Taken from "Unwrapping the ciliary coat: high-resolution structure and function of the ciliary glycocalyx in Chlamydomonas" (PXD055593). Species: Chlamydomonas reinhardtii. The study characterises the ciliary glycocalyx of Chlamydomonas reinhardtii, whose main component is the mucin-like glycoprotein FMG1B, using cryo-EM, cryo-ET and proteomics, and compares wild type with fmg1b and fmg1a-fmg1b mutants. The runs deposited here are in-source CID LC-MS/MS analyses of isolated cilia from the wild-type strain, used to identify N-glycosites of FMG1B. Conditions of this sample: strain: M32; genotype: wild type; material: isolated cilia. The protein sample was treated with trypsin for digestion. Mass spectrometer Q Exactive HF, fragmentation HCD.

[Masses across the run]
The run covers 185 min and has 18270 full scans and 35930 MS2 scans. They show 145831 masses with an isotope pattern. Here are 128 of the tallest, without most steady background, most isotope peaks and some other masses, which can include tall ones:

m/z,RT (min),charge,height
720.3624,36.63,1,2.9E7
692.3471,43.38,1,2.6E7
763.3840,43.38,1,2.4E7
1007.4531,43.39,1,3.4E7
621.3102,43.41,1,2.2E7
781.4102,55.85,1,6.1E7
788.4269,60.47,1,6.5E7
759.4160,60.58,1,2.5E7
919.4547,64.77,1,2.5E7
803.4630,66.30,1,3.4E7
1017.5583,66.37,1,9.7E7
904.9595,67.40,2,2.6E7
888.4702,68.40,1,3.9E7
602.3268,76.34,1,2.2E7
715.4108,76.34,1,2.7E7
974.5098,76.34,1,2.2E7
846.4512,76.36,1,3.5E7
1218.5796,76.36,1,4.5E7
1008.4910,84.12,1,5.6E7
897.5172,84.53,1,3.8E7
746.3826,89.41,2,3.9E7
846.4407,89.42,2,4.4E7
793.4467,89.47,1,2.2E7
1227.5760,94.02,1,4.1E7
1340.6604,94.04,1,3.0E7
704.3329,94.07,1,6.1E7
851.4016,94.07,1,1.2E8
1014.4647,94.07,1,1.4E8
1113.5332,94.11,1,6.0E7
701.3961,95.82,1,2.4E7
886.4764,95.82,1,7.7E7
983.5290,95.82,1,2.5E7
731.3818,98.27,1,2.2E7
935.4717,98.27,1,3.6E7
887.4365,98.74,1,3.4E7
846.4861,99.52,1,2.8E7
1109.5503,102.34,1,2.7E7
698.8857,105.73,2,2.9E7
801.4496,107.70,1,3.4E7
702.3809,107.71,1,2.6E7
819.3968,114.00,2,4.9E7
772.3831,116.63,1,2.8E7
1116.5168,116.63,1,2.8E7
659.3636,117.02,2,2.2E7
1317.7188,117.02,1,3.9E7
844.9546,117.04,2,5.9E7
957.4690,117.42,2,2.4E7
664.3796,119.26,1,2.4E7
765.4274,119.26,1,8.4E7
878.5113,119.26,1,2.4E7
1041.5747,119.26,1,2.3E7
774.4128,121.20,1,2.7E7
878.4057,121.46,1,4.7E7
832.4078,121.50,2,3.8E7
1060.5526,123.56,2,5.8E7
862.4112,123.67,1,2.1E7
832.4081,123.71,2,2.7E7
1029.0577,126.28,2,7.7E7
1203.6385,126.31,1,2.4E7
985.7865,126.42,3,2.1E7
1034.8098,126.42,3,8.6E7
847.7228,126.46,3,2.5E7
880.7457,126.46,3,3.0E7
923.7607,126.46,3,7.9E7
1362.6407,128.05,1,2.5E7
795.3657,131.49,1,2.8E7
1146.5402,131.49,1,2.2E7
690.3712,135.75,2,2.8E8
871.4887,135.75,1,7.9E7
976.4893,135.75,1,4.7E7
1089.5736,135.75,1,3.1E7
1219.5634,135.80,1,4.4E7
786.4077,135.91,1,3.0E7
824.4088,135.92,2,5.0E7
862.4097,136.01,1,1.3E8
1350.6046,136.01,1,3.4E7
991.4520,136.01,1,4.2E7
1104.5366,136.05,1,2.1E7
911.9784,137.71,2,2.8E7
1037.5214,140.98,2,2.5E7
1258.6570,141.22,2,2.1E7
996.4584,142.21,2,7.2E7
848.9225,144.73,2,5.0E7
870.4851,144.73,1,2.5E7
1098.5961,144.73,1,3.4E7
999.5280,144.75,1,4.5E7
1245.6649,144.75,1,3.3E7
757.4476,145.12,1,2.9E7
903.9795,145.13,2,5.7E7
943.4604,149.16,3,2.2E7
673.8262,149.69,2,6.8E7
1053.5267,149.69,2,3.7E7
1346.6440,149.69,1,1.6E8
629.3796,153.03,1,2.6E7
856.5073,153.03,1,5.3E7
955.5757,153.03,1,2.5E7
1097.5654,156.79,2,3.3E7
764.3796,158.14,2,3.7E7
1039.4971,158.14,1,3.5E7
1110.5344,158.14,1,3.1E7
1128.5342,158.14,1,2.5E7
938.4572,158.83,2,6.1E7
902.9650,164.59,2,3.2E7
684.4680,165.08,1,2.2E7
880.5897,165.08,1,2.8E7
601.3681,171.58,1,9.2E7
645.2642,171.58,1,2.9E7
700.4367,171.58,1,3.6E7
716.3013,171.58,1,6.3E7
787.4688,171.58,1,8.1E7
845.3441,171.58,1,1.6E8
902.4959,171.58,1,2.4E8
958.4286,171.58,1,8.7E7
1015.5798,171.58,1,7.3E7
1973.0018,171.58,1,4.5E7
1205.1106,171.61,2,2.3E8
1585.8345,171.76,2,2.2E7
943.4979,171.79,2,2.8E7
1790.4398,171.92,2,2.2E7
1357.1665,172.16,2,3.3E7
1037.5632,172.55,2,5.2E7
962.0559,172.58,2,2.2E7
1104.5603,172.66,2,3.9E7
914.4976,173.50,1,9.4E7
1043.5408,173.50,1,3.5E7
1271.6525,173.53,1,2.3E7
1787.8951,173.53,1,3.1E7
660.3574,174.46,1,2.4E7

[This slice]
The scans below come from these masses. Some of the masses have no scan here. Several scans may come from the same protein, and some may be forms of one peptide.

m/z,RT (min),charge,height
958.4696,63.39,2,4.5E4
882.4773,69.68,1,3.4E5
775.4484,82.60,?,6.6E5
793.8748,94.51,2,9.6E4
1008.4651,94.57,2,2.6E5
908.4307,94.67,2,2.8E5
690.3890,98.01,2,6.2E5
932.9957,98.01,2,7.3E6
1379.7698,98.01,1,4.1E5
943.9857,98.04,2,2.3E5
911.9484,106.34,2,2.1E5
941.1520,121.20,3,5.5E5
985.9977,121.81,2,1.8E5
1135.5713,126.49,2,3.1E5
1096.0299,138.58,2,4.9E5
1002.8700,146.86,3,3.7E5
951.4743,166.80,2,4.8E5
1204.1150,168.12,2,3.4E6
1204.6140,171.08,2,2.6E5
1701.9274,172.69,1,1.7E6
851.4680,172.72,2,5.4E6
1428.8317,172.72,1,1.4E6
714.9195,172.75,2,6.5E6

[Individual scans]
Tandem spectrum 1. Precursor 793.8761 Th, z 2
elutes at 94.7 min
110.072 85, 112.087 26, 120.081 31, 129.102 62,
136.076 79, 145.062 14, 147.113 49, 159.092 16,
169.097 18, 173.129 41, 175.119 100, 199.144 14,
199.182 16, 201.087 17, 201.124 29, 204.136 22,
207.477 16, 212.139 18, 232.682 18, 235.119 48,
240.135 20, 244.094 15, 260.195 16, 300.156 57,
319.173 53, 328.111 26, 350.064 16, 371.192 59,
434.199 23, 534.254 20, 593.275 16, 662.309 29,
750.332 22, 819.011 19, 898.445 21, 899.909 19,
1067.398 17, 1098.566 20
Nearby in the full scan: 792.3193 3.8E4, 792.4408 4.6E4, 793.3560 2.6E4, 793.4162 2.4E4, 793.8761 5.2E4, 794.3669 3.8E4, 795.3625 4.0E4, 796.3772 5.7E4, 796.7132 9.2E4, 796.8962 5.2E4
Candidate: SGNTEVTHVLDDGSR
How sure: very high
Source protein: ABC transporter domain-containing protein (CHLRE_14g613950v5, A0A2K3CXF5)
Peak annotations: immonium H at 110.072 | immonium R-NH3 at 112.087 | b2 at 145.062 | y1 at 175.119 | y3 at 319.173 | y4 at 434.199 | y6 at 662.309 | y8 at 898.445 | y10 at 1098.566

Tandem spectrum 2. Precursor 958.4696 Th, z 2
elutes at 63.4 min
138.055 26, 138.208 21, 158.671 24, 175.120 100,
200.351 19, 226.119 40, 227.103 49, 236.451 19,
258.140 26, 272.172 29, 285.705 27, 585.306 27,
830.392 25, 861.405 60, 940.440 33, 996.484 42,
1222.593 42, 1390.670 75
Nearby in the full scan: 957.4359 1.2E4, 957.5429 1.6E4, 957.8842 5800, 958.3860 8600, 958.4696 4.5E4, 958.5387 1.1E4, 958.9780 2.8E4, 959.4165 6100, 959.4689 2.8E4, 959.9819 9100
Candidate: GPAGAATPAPEPEGGAPGAAGGR
How sure: high
Source protein: Uncharacterized protein (CHLRE_10g443150v5, A0A2K3DAM9)
Peak annotations: y1 at 175.120 | b3 at 226.119 | internal PE at 227.103 | y7 at 585.306 | y12 at 996.484 | y14 at 1222.593 | y16 at 1390.670

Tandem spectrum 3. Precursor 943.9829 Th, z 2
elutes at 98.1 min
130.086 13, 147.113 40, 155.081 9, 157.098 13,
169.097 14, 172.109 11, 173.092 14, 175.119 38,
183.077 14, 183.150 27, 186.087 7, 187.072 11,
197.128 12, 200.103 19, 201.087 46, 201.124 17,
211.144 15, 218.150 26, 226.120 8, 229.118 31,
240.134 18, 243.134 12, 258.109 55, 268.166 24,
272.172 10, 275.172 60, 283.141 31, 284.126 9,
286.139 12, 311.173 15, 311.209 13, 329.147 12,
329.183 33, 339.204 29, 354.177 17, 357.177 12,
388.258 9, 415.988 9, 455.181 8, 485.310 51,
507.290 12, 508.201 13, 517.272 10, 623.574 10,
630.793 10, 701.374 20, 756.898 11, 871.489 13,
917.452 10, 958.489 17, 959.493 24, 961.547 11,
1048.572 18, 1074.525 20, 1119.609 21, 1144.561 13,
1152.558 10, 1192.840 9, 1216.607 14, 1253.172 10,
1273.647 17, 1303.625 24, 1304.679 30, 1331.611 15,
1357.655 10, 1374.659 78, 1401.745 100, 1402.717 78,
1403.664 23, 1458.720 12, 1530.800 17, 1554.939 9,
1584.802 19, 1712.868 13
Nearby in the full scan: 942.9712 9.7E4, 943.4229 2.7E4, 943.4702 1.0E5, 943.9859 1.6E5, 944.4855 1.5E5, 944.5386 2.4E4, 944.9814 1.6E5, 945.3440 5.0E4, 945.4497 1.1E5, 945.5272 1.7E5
Candidate: not identified

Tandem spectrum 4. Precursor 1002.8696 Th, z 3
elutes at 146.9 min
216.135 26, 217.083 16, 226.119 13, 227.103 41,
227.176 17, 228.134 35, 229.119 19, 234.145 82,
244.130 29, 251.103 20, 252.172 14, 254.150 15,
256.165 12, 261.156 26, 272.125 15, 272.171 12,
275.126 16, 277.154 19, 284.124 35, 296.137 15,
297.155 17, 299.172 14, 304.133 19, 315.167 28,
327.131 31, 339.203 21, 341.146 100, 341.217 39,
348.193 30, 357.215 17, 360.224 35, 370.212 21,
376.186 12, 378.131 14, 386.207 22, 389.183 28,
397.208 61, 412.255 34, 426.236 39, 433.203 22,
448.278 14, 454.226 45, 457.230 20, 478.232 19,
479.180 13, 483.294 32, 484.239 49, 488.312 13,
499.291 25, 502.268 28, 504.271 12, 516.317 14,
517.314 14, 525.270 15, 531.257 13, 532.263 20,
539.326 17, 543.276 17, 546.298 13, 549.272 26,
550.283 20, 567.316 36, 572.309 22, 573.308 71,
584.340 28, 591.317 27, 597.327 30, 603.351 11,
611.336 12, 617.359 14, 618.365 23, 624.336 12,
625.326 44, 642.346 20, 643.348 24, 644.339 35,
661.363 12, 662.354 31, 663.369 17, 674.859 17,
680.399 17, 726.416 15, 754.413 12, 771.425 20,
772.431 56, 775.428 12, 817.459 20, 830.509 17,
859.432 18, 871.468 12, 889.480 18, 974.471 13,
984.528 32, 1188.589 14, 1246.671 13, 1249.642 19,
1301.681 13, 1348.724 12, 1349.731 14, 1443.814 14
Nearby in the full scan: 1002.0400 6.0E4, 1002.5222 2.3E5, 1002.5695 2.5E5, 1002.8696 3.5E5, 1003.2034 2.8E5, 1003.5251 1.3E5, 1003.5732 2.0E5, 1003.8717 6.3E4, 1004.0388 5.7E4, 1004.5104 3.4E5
Candidate: DLKPENILLHHTGHVLLTDFDLSYSK picked at isotope +1
How sure: moderate
Source protein: Phototropin (PHOT, Q8LPD9), if the peptide is right
Peak annotations: y2-H2O at 216.135 | b2 at 229.119 | y2 at 234.145 | b3-H2O at 339.203 | b3 at 357.215 | y3 at 397.208 | y4 at 484.239 | y5 at 597.327 | y7 at 859.432 | y10 at 1188.589 | y11 at 1301.681

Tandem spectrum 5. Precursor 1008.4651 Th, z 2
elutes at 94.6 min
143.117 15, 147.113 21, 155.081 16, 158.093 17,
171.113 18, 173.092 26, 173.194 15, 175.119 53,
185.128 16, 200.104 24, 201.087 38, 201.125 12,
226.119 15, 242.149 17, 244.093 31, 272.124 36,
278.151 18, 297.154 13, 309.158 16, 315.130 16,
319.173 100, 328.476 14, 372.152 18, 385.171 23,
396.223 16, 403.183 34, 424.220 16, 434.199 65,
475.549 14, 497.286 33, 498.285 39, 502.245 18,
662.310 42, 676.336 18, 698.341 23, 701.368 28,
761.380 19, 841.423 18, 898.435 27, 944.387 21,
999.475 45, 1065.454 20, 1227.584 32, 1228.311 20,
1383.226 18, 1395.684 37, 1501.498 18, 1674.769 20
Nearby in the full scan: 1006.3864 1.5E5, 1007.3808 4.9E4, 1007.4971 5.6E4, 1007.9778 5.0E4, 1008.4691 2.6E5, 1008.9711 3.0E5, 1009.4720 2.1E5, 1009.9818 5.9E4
Compared with scan 1, this peptide measures about 429.18 Da heavier. Recurring here: that scan's y1, y3, y4, y6 and y8.
Candidate: EAAASSGNTEVTHVLDDGSR
How sure: very high
Source protein: ABC transporter domain-containing protein (CHLRE_14g613950v5, A0A2K3CXF5)
Peak annotations: y1-NH3 at 158.093 | a2 at 173.092 | y1 at 175.119 | b2 at 201.087 | internal VT at 201.125 | b3 at 272.124 | y3 at 319.173 | y4 at 434.199 | y6 at 662.310 | y7 at 761.380 | y8 at 898.435 | y9 at 999.475 | y11 at 1227.584

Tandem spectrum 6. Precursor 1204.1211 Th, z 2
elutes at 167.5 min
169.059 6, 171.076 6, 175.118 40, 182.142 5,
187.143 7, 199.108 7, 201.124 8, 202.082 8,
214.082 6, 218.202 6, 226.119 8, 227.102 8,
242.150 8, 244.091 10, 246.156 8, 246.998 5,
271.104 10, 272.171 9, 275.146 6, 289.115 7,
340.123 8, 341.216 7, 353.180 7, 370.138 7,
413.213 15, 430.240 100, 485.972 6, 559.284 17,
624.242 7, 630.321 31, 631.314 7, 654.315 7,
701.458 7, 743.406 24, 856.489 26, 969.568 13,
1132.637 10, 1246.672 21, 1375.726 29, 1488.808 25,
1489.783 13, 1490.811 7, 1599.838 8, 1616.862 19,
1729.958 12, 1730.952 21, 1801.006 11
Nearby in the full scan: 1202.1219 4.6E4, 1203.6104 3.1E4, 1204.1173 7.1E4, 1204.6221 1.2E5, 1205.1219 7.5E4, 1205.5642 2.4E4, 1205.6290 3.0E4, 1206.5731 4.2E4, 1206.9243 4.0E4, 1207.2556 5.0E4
Candidate: SGGSSSGSALQLENYLLLAEPSAR
How sure: very high
Source protein: Phototropin (PHOT, Q8LPD9)
Peak annotations: y1 at 175.118 | internal EP-CO at 199.108 | b3 at 202.082 | internal EP at 227.102 | internal LQ at 242.150 | internal EN at 244.091 | y2 at 246.156 | b4-H2O at 271.104 | b4 at 289.115 | y4-NH3 at 413.213 | y4 at 430.240 | y5 at 559.284 | y6 at 630.321 | y7 at 743.406 | y8 at 856.489 | y9 at 969.568 | y10 at 1132.637 | y11 at 1246.672 | y12 at 1375.726 | y13 at 1488.808 | y14-NH3 at 1599.838 | y14 at 1616.862 | y15 at 1729.958 | y15 13C at 1730.952 | y16 at 1801.006

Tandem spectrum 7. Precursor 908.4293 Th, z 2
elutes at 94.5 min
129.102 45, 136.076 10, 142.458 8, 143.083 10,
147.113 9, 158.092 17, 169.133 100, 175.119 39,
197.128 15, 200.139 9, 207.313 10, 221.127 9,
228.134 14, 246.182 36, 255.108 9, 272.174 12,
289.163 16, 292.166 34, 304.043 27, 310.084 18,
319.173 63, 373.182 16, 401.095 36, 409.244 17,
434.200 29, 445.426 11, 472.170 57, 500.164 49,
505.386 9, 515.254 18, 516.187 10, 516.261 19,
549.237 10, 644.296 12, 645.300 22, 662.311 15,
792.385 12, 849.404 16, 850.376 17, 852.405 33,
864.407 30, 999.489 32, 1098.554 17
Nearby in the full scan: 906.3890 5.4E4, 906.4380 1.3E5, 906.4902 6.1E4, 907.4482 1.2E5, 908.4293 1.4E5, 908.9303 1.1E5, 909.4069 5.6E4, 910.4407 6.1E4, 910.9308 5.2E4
Against scan 5, the neutral mass is about 200.07 Da lighter. Recurring here: scan 5's y1, y3, y4, y6 and y9.
Candidate: AASSGNTEVTHVLDDGSR
How sure: high
Source protein: ABC transporter domain-containing protein (CHLRE_14g613950v5, A0A2K3CXF5)
Peak annotations: b2 at 143.083 | y1-NH3 at 158.092 | y1 at 175.119 | y3 at 319.173 | y4 at 434.200 | y6-H2O at 644.296 | y6 at 662.311 | y9 at 999.489 | y10 at 1098.554

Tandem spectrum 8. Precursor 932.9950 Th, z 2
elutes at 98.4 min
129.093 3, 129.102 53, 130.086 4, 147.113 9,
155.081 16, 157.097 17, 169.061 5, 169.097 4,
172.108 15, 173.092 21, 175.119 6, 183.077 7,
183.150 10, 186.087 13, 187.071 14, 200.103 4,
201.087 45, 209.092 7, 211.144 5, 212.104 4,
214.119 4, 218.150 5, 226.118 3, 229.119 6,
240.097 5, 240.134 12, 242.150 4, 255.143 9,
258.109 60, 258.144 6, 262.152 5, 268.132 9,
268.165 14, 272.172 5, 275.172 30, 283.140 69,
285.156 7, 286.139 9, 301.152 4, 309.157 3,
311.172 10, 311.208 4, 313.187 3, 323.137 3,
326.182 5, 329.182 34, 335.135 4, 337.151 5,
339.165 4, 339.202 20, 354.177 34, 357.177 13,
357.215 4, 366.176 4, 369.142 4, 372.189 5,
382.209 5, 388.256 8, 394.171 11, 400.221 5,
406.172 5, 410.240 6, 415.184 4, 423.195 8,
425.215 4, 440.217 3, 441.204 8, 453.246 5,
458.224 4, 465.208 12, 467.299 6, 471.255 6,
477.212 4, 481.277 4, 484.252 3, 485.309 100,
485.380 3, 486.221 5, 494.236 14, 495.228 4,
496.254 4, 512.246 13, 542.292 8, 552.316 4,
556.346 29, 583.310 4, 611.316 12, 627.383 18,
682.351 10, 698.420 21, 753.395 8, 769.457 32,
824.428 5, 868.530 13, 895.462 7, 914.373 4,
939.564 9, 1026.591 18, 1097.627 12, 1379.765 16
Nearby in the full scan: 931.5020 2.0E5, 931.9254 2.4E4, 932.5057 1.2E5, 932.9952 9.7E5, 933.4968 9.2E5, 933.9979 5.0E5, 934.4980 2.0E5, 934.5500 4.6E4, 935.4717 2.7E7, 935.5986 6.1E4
Candidate: AEGVEPGQASAVAAAAPLGAK
How sure: very high
Source protein: Phototropin (PHOT, Q8LPD9)
Peak annotations: y1-H2O at 129.102 | y1-NH3 at 130.086 | y1 at 147.113 | internal PG at 155.081 | internal GV at 157.097 | internal EG-H2O at 169.061 | internal AP at 169.097 | internal QA-CO at 172.108 | a2 at 173.092 | b2-H2O at 183.077 | internal PL-CO at 183.150 | internal GQ at 186.087 | internal EG at 187.071 | internal QA at 200.103 | b2 at 201.087 | internal PL at 211.144 | internal AAA at 214.119 | y2 at 218.150 | internal VE at 229.119 | b3-H2O at 240.097 | internal AAP at 240.134 | internal AVA at 242.150 | b3 at 258.109 | y3-NH3 at 258.144 | internal EGV-H2O at 268.132 | internal PLG at 268.165 | y3 at 275.172 | internal PGQ at 283.140 | internal AAAA at 285.156 | internal EGV at 286.139 | internal AAAP at 311.172 | internal AVAA at 313.187 | a4 at 329.182 | b4-H2O at 339.165 | internal APLG at 339.202 | internal PGQA at 354.177 | b4 at 357.177 | y4 at 388.256 | internal EGVE at 415.184 | a5 at 458.224 | y5 at 485.309 | b5 at 486.221 | internal PGQASA at 512.246 | y6 at 556.346 | y7 at 627.383 | y8 at 698.420 | y9 at 769.457 | y10 at 868.530 | y11 at 939.564 | y12 at 1026.591 | y13 at 1097.627 | y16 at 1379.765

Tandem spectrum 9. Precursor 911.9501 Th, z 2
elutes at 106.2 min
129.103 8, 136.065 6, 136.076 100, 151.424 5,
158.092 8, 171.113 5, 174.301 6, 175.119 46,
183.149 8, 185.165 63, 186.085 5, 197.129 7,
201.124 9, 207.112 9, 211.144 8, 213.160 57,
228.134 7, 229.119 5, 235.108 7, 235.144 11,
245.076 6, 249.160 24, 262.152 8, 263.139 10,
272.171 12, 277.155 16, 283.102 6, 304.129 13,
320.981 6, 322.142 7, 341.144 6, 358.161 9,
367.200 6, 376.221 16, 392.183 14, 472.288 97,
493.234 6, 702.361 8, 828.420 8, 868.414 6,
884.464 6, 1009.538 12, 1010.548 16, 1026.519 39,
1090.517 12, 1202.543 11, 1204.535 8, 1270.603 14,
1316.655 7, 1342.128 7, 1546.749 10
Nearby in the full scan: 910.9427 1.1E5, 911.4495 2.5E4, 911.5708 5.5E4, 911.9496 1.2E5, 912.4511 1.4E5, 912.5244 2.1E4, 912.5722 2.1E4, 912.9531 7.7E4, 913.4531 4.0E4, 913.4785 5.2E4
Candidate: IVYLDEPTTGM(+15.99)DPISR
How sure: high
Source protein: ABC transporter domain-containing protein (CHLRE_14g613950v5, A0A2K3CXF5)
Peak annotations: immonium Y at 136.076 | y1-NH3 at 158.092 | y1 at 175.119 | internal PI-CO at 183.149 | a2 at 185.165 | internal IS at 201.124 | internal PI at 211.144 | b2 at 213.160 | internal LD at 229.119 | internal VY-CO at 235.144 | internal DE at 245.076 | internal YL-CO at 249.160 | y2 at 262.152 | internal VY at 263.139 | internal YL at 277.155 | internal LDE at 358.161 | b3 at 376.221 | internal YLD at 392.183 | y4 at 472.288 | y8-CH4SO at 828.420 | y10-CH4SO at 1026.519 | y10 at 1090.517 | y11-NH3 at 1202.543

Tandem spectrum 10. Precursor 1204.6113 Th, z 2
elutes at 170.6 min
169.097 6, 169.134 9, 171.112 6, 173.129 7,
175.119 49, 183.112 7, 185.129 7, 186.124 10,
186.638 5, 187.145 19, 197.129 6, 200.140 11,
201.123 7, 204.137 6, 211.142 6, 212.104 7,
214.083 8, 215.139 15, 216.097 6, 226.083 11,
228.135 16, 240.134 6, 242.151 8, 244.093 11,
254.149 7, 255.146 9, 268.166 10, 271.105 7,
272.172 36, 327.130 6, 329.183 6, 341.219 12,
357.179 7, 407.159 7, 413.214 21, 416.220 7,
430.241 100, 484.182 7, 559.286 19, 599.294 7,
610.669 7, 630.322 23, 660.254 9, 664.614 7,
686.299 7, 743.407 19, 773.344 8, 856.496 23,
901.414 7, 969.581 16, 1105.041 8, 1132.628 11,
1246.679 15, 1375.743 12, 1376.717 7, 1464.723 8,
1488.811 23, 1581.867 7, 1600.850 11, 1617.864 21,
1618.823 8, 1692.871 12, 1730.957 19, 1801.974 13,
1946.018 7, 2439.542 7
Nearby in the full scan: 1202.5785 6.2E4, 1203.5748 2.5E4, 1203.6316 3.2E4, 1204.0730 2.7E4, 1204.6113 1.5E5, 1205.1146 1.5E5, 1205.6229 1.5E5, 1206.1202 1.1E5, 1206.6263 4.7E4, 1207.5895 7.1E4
Against scan 6, this peptide measures about 0.98 Da heavier. Recurring here: that scan's y6, y7, y8, y9, y10, y11, y12 and y13. Shifted by that mass: scan 6's y14 to 1617.864, y15 to 1730.957, y16 to 1801.974.
Candidate: SGGSSSGSALQ(+0.98)LENYLLLAEPSAR
How sure: very high
Source protein: Phototropin (PHOT, Q8LPD9)
Peak annotations: y1 at 175.119 | internal AL at 185.129 | internal GSA at 216.097 | internal EN-H2O at 226.083 | internal EN at 244.093 | b4-H2O at 271.105 | internal GSAL at 329.183 | internal LEN at 357.179 | internal ENY at 407.159 | y4-NH3 at 413.214 | y4 at 430.241 | y5 at 559.286 | y6 at 630.322 | b9-H2O at 660.254 | y7 at 743.407 | b10-H2O at 773.344 | y8 at 856.496 | y9 at 969.581 | y10 at 1132.628 | y11 at 1246.679 | y12 at 1375.743 | y13 at 1488.811 | y14-NH3 at 1600.850 | y14 at 1617.864 | y15 at 1730.957 | y16 at 1801.974 | y18 at 1946.018

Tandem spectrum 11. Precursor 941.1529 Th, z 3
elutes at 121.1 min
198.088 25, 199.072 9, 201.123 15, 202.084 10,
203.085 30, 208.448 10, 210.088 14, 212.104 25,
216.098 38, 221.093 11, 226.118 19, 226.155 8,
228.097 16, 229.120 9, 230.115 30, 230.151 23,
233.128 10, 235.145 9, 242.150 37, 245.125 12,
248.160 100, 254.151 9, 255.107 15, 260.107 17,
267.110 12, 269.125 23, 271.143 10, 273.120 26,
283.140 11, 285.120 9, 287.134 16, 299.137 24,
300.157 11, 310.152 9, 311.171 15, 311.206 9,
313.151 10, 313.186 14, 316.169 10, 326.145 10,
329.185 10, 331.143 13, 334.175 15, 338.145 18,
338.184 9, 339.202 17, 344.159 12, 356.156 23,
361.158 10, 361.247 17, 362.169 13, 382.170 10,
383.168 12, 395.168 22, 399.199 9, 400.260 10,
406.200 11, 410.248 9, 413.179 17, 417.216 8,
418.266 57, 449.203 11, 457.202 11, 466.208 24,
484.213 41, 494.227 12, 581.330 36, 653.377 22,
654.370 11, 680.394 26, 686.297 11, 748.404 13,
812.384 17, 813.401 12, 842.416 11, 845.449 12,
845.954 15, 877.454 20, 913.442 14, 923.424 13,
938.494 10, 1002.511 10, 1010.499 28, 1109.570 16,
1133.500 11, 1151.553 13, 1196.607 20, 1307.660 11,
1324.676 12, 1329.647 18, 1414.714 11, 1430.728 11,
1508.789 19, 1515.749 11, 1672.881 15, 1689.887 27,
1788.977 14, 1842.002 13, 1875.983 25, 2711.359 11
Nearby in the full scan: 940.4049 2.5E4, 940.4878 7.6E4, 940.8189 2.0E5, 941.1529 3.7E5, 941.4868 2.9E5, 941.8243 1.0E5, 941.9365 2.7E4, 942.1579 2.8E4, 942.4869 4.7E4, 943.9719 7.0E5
Candidate: TGAGSGAMALQSVGTGGARPNAVEVYGLTK picked at isotope +1
How sure: high
Source protein: ABC transporter domain-containing protein (CHLRE_14g613950v5, A0A2K3CXF5)
Peak annotations: internal AGS-H2O at 198.088 | y4-NH3 2+ at 201.123 | internal GSG at 202.084 | b3-H2O at 212.104 | internal AGS at 216.098 | b3 at 230.115 | y2-H2O at 230.151 | y2 at 248.160 | internal GAM at 260.107 | b4-H2O at 269.125 | internal GAGS at 273.120 | internal PNA at 283.140 | b4 at 287.134 | internal AVE at 300.157 | internal ALQ at 313.186 | internal MAL at 316.169 | internal GAMA at 331.143 | internal YGL at 334.175 | b5-H2O at 356.156 | y3 at 361.247 | y4-H2O at 400.260 | b6-H2O at 413.179 | y4 at 418.266 | internal EVYG at 449.203 | b7-H2O at 484.213 | y5 at 581.330 | y6 at 680.394 | b9-H2O at 686.297 | y17 2+ at 845.449 | y17 2+ 13C at 845.954 | y19 2+ at 938.494 | y20 2+ at 1002.511 | y17-NH3 at 1672.881 | y17 at 1689.887 | y18 at 1788.977 | y19 at 1875.983

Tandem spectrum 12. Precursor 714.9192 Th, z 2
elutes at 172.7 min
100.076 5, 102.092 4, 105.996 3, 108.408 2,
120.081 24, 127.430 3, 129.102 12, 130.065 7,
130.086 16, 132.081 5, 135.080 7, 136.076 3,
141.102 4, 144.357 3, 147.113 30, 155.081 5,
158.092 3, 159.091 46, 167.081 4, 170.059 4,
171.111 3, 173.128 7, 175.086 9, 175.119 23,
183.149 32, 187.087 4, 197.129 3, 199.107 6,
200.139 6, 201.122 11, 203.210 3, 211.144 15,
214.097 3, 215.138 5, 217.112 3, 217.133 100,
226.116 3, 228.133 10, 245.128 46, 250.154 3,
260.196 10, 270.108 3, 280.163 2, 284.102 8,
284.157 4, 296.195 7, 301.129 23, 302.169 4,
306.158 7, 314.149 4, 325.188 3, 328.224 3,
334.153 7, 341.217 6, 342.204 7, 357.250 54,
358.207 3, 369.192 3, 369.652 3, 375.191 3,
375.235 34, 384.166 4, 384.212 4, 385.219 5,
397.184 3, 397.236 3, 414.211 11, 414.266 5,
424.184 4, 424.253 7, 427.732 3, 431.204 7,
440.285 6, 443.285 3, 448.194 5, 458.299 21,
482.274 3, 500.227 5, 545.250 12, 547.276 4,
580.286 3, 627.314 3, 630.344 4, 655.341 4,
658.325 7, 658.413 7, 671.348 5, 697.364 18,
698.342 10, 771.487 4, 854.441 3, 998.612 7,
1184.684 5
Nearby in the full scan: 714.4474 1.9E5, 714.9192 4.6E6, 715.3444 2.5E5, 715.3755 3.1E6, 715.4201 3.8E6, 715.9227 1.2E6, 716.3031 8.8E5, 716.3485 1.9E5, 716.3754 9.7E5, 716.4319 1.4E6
Candidate: PFWNLLTVTPIK
How sure: very high
Source protein: Phototropin (PHOT, Q8LPD9)
Peak annotations: immonium F at 120.081 | y1-H2O at 129.102 | y1-NH3 at 130.086 | y1 at 147.113 | immonium W at 159.091 | internal TP-CO at 171.111 | internal TV-CO at 173.128 | internal PI-CO at 183.149 | internal LT-H2O at 197.129 | internal TP at 199.107 | internal NL-CO at 200.139 | internal TV at 201.122 | internal PI at 211.144 | internal LT at 215.138 | a2 at 217.133 | internal NL at 228.133 | b2 at 245.128 | y2 at 260.196 | internal TVT-H2O at 284.157 | internal WN at 301.129 | internal TVT at 302.169 | internal FW-CO at 306.158 | internal LLT at 328.224 | internal FW at 334.153 | internal NLL at 341.217 | y3 at 357.250 | internal WNL at 414.211 | b3 at 431.204 | y4-H2O at 440.285 | internal FWN at 448.194 | y4 at 458.299 | b4 at 545.250 | b5 at 658.325 | y6 at 658.413 | y7 at 771.487 | b7-H2O at 854.441 | y9 at 998.612 | y10 at 1184.684

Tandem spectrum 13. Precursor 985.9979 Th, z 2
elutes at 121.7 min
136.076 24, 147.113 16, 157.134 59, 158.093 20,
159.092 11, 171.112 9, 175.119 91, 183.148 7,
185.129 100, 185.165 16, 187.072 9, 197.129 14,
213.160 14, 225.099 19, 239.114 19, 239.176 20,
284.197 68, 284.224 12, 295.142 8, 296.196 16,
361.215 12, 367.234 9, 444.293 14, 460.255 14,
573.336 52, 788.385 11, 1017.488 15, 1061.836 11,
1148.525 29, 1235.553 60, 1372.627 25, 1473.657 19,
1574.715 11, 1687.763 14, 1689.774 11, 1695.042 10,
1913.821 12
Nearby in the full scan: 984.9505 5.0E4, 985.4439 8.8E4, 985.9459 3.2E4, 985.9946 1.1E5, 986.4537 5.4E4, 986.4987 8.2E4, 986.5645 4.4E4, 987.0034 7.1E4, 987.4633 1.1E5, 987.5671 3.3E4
Candidate: AIVLTTHSMEEADILGDR
How sure: very high
Source protein: ABC transporter domain-containing protein (CHLRE_14g613950v5, A0A2K3CXF5)
Peak annotations: a2 at 157.134 | y1-NH3 at 158.093 | internal LG at 171.112 | y1 at 175.119 | b2 at 185.129 | internal IV-CO at 185.165 | internal AD at 187.072 | internal IV at 213.160 | internal HS at 225.099 | internal TH at 239.114 | b3 at 284.197 | y4 at 460.255 | y5 at 573.336 | y9 at 1017.488 | y10 at 1148.525 | y11 at 1235.553 | y12 at 1372.627 | y13 at 1473.657 | y14 at 1574.715

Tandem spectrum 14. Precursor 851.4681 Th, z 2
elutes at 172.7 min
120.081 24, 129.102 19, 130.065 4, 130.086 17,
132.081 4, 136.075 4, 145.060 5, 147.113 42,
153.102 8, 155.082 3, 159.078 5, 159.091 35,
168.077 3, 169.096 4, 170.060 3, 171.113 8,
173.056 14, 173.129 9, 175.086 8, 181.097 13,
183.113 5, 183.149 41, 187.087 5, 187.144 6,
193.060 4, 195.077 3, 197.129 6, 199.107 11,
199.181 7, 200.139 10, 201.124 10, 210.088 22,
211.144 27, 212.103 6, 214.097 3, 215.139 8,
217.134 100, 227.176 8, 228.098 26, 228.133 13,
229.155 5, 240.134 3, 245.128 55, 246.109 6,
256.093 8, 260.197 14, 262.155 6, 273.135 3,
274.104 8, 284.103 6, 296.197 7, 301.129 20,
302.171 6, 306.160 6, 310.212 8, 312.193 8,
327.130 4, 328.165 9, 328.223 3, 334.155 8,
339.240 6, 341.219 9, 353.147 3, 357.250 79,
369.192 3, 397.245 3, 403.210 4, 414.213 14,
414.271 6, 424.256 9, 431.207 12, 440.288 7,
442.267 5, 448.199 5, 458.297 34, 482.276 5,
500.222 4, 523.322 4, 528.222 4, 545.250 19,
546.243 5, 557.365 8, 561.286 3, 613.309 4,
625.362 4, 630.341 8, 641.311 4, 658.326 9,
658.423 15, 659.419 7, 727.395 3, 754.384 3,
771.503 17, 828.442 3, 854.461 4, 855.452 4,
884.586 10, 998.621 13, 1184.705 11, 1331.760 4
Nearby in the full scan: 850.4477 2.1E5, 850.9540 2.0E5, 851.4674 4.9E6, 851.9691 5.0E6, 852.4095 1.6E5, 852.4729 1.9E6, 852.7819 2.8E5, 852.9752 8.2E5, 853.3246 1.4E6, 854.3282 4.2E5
Relative to scan 12, this peptide measures about 273.10 Da heavier. The two peak together, so the shorter may have broken off the longer in the ion source. Shared peaks include scan 12's y1, y2, y3, y4, y7, y9 and y10.
Candidate: DGTPFWNLLTVTPIK
How sure: very high
Source protein: Phototropin (PHOT, Q8LPD9)
Peak annotations: immonium F at 120.081 | y1-H2O at 129.102 | y1-NH3 at 130.086 | a2 at 145.060 | y1 at 147.113 | immonium W at 159.091 | b2 at 173.056 | a3 at 246.109 | b3-H2O at 256.093 | y2 at 260.197 | b3 at 274.104 | internal TVT at 302.171 | internal LLT-H2O at 310.212 | internal TPI at 312.193 | internal LLT at 328.223 | y3-H2O at 339.240 | internal NLL at 341.219 | b4-H2O at 353.147 | y3 at 357.250 | internal WNL at 414.213 | internal PFW at 431.207 | y4-H2O at 440.288 | internal NLLT at 442.267 | internal FWN at 448.199 | y4 at 458.297 | internal PFWN at 545.250 | y5 at 557.365 | internal FWNL at 561.286 | y7 at 771.503 | y8 at 884.586 | y9 at 998.621 | y10 at 1184.705 | y11 at 1331.760

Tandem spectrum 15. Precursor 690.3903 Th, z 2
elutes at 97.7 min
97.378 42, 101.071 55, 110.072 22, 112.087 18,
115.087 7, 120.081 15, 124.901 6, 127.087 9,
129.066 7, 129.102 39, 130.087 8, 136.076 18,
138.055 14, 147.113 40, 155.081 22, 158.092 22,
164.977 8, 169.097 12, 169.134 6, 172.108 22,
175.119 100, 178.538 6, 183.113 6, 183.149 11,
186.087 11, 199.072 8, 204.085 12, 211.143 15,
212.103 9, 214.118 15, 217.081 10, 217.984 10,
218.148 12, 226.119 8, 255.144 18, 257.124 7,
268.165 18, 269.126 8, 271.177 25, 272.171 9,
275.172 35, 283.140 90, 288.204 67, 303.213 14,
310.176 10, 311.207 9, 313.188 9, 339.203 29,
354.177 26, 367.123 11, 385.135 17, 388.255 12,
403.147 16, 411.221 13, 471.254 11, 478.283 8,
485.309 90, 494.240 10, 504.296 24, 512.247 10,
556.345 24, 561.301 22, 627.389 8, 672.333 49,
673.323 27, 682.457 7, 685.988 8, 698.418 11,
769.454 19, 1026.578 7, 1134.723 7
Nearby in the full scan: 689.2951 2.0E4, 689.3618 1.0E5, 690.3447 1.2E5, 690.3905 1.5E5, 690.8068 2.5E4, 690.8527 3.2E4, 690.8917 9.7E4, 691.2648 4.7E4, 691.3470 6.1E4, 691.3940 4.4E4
Relative to scan 8, the neutral mass is about 485.21 Da lighter. The two peak together, so the shorter may have broken off the longer in the ion source. The peaks in common include that scan's y3, y4, y5, y6, y7, y8, y9 and y12.
Candidate: PGQASAVAAAAPLGAK
How sure: very high
Source protein: Phototropin (PHOT, Q8LPD9)
Peak annotations: immonium Q at 101.071 | a2 at 127.087 | y1-H2O at 129.102 | y1-NH3 at 130.087 | y1 at 147.113 | b2 at 155.081 | internal AAA at 214.118 | y2 at 218.148 | a3 at 255.144 | internal GQA at 257.124 | internal PLG at 268.165 | y3 at 275.172 | b3 at 283.140 | internal AVAA at 313.188 | internal APLG at 339.203 | b4 at 354.177 | y4 at 388.255 | y5 at 485.309 | b6-H2O at 494.240 | b6 at 512.247 | y6 at 556.345 | y7 at 627.389 | y8 at 698.418 | y9 at 769.454 | y12 at 1026.578

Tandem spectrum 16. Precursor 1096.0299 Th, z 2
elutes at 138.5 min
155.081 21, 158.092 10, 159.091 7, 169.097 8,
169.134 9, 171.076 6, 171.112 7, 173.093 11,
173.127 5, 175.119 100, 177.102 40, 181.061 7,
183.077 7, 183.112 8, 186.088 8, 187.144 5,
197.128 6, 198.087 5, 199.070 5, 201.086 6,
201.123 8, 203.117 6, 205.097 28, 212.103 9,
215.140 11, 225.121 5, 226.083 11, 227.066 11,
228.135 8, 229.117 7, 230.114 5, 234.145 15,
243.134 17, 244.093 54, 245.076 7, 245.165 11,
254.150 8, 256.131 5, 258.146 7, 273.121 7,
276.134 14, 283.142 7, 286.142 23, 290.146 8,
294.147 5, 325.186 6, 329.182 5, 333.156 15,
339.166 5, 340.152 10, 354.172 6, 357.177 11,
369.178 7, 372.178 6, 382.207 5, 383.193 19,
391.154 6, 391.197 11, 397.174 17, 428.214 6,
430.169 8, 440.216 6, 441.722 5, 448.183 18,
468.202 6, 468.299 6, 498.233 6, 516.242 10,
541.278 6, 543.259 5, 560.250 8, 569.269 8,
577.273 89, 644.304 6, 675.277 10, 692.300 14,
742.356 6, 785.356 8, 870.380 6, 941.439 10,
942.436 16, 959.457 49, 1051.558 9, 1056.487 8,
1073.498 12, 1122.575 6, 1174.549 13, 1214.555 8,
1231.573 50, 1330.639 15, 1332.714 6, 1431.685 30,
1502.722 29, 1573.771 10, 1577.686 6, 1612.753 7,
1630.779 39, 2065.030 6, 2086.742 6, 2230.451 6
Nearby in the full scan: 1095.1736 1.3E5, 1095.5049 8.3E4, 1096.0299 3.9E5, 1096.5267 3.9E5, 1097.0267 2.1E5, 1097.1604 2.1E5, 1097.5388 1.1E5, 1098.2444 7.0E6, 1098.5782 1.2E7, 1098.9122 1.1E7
Candidate: GFQDLGAATVGTNPGLDWTDR
How sure: very high
Source protein: ABC transporter domain-containing protein (CHLRE_14g613950v5, A0A2K3CXF5)
Peak annotations: internal PG at 155.081 | y1-NH3 at 158.092 | immonium W at 159.091 | internal LG at 171.112 | internal AT at 173.093 | internal TV-CO at 173.127 | y1 at 175.119 | a2 at 177.102 | internal TV-H2O at 183.112 | internal TV at 201.123 | b2 at 205.097 | internal NP at 212.103 | internal DL at 229.117 | internal QD at 244.093 | internal TVG at 258.146 | y2-NH3 at 273.121 | internal FQ at 276.134 | internal DLG at 286.142 | y2 at 290.146 | internal ATVG at 329.182 | b3 at 333.156 | internal QDL at 357.177 | internal NPGL at 382.207 | internal PGLD at 383.193 | y3 at 391.197 | b4-H2O at 430.169 | b4 at 448.183 | internal LDWT at 516.242 | b5-H2O at 543.259 | y4-NH3 at 560.250 | internal PGLDW at 569.269 | y4 at 577.273 | y5-NH3 at 675.277 | y5 at 692.300 | b8-H2O at 742.356 | y8-H2O at 941.439 | y8-NH3 at 942.436 | y8 at 959.457 | y9 at 1073.498 | y10 at 1174.549 | y11 at 1231.573 | y12 at 1330.639 | y13 at 1431.685 | y14 at 1502.722 | y15 at 1573.771 | y16 at 1630.779

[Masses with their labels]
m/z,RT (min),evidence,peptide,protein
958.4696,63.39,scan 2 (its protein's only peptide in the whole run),GPAGAATPAPEPEGGAPGAAGGR,Uncharacterized protein (A0A2K3DAM9) (rests on one peptide)
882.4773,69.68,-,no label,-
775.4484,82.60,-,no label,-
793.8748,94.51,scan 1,SGNTEVTHVLDDGSR,ABC transporter domain-containing protein (A0A2K3CXF5)
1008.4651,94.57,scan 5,EAAASSGNTEVTHVLDDGSR,ABC transporter domain-containing protein (A0A2K3CXF5)
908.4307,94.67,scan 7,AASSGNTEVTHVLDDGSR,ABC transporter domain-containing protein (A0A2K3CXF5)
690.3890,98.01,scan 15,PGQASAVAAAAPLGAK,PHOT
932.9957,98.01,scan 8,AEGVEPGQASAVAAAAPLGAK,PHOT
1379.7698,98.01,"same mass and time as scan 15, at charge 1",PGQASAVAAAAPLGAK,PHOT
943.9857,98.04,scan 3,no label,-
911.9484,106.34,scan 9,IVYLDEPTTGM(+15.99)DPISR,ABC transporter domain-containing protein (A0A2K3CXF5)
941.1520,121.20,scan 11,TGAGSGAMALQSVGTGGARPNAVEVYGLTK picked at isotope +1,ABC transporter domain-containing protein (A0A2K3CXF5)
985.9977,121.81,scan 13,AIVLTTHSMEEADILGDR,ABC transporter domain-containing protein (A0A2K3CXF5)
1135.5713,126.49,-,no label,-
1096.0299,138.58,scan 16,GFQDLGAATVGTNPGLDWTDR,ABC transporter domain-containing protein (A0A2K3CXF5)
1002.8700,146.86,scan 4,DLKPENILLHHTGHVLLTDFDLSYSK picked at isotope +1 (uncertain),"PHOT, if the peptide is right"
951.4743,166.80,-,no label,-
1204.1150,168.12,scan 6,SGGSSSGSALQLENYLLLAEPSAR,PHOT
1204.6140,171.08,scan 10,SGGSSSGSALQ(+0.98)LENYLLLAEPSAR,PHOT
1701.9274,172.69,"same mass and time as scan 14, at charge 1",DGTPFWNLLTVTPIK,PHOT
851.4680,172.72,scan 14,DGTPFWNLLTVTPIK,PHOT
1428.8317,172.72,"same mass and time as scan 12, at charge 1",PFWNLLTVTPIK,PHOT
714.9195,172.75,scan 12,PFWNLLTVTPIK,PHOT

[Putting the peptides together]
- Scans 1, 5, 7, 9, 11, 13 and 16: 7 peptides of ABC transporter domain-containing protein (CHLRE_14g613950v5, A0A2K3CXF5). These scans cover residues 403-423, 559-588, 671-686, 701-718 and 857-876 of its 1022 residues.
- Scans 6, 8, 10, 12, 14 and 15: 5 peptides of Phototropin (PHOT, Q8LPD9). These scans cover residues 93-107, 167-187 and 585-608 of its 749 residues. Scan 4 may belong here too.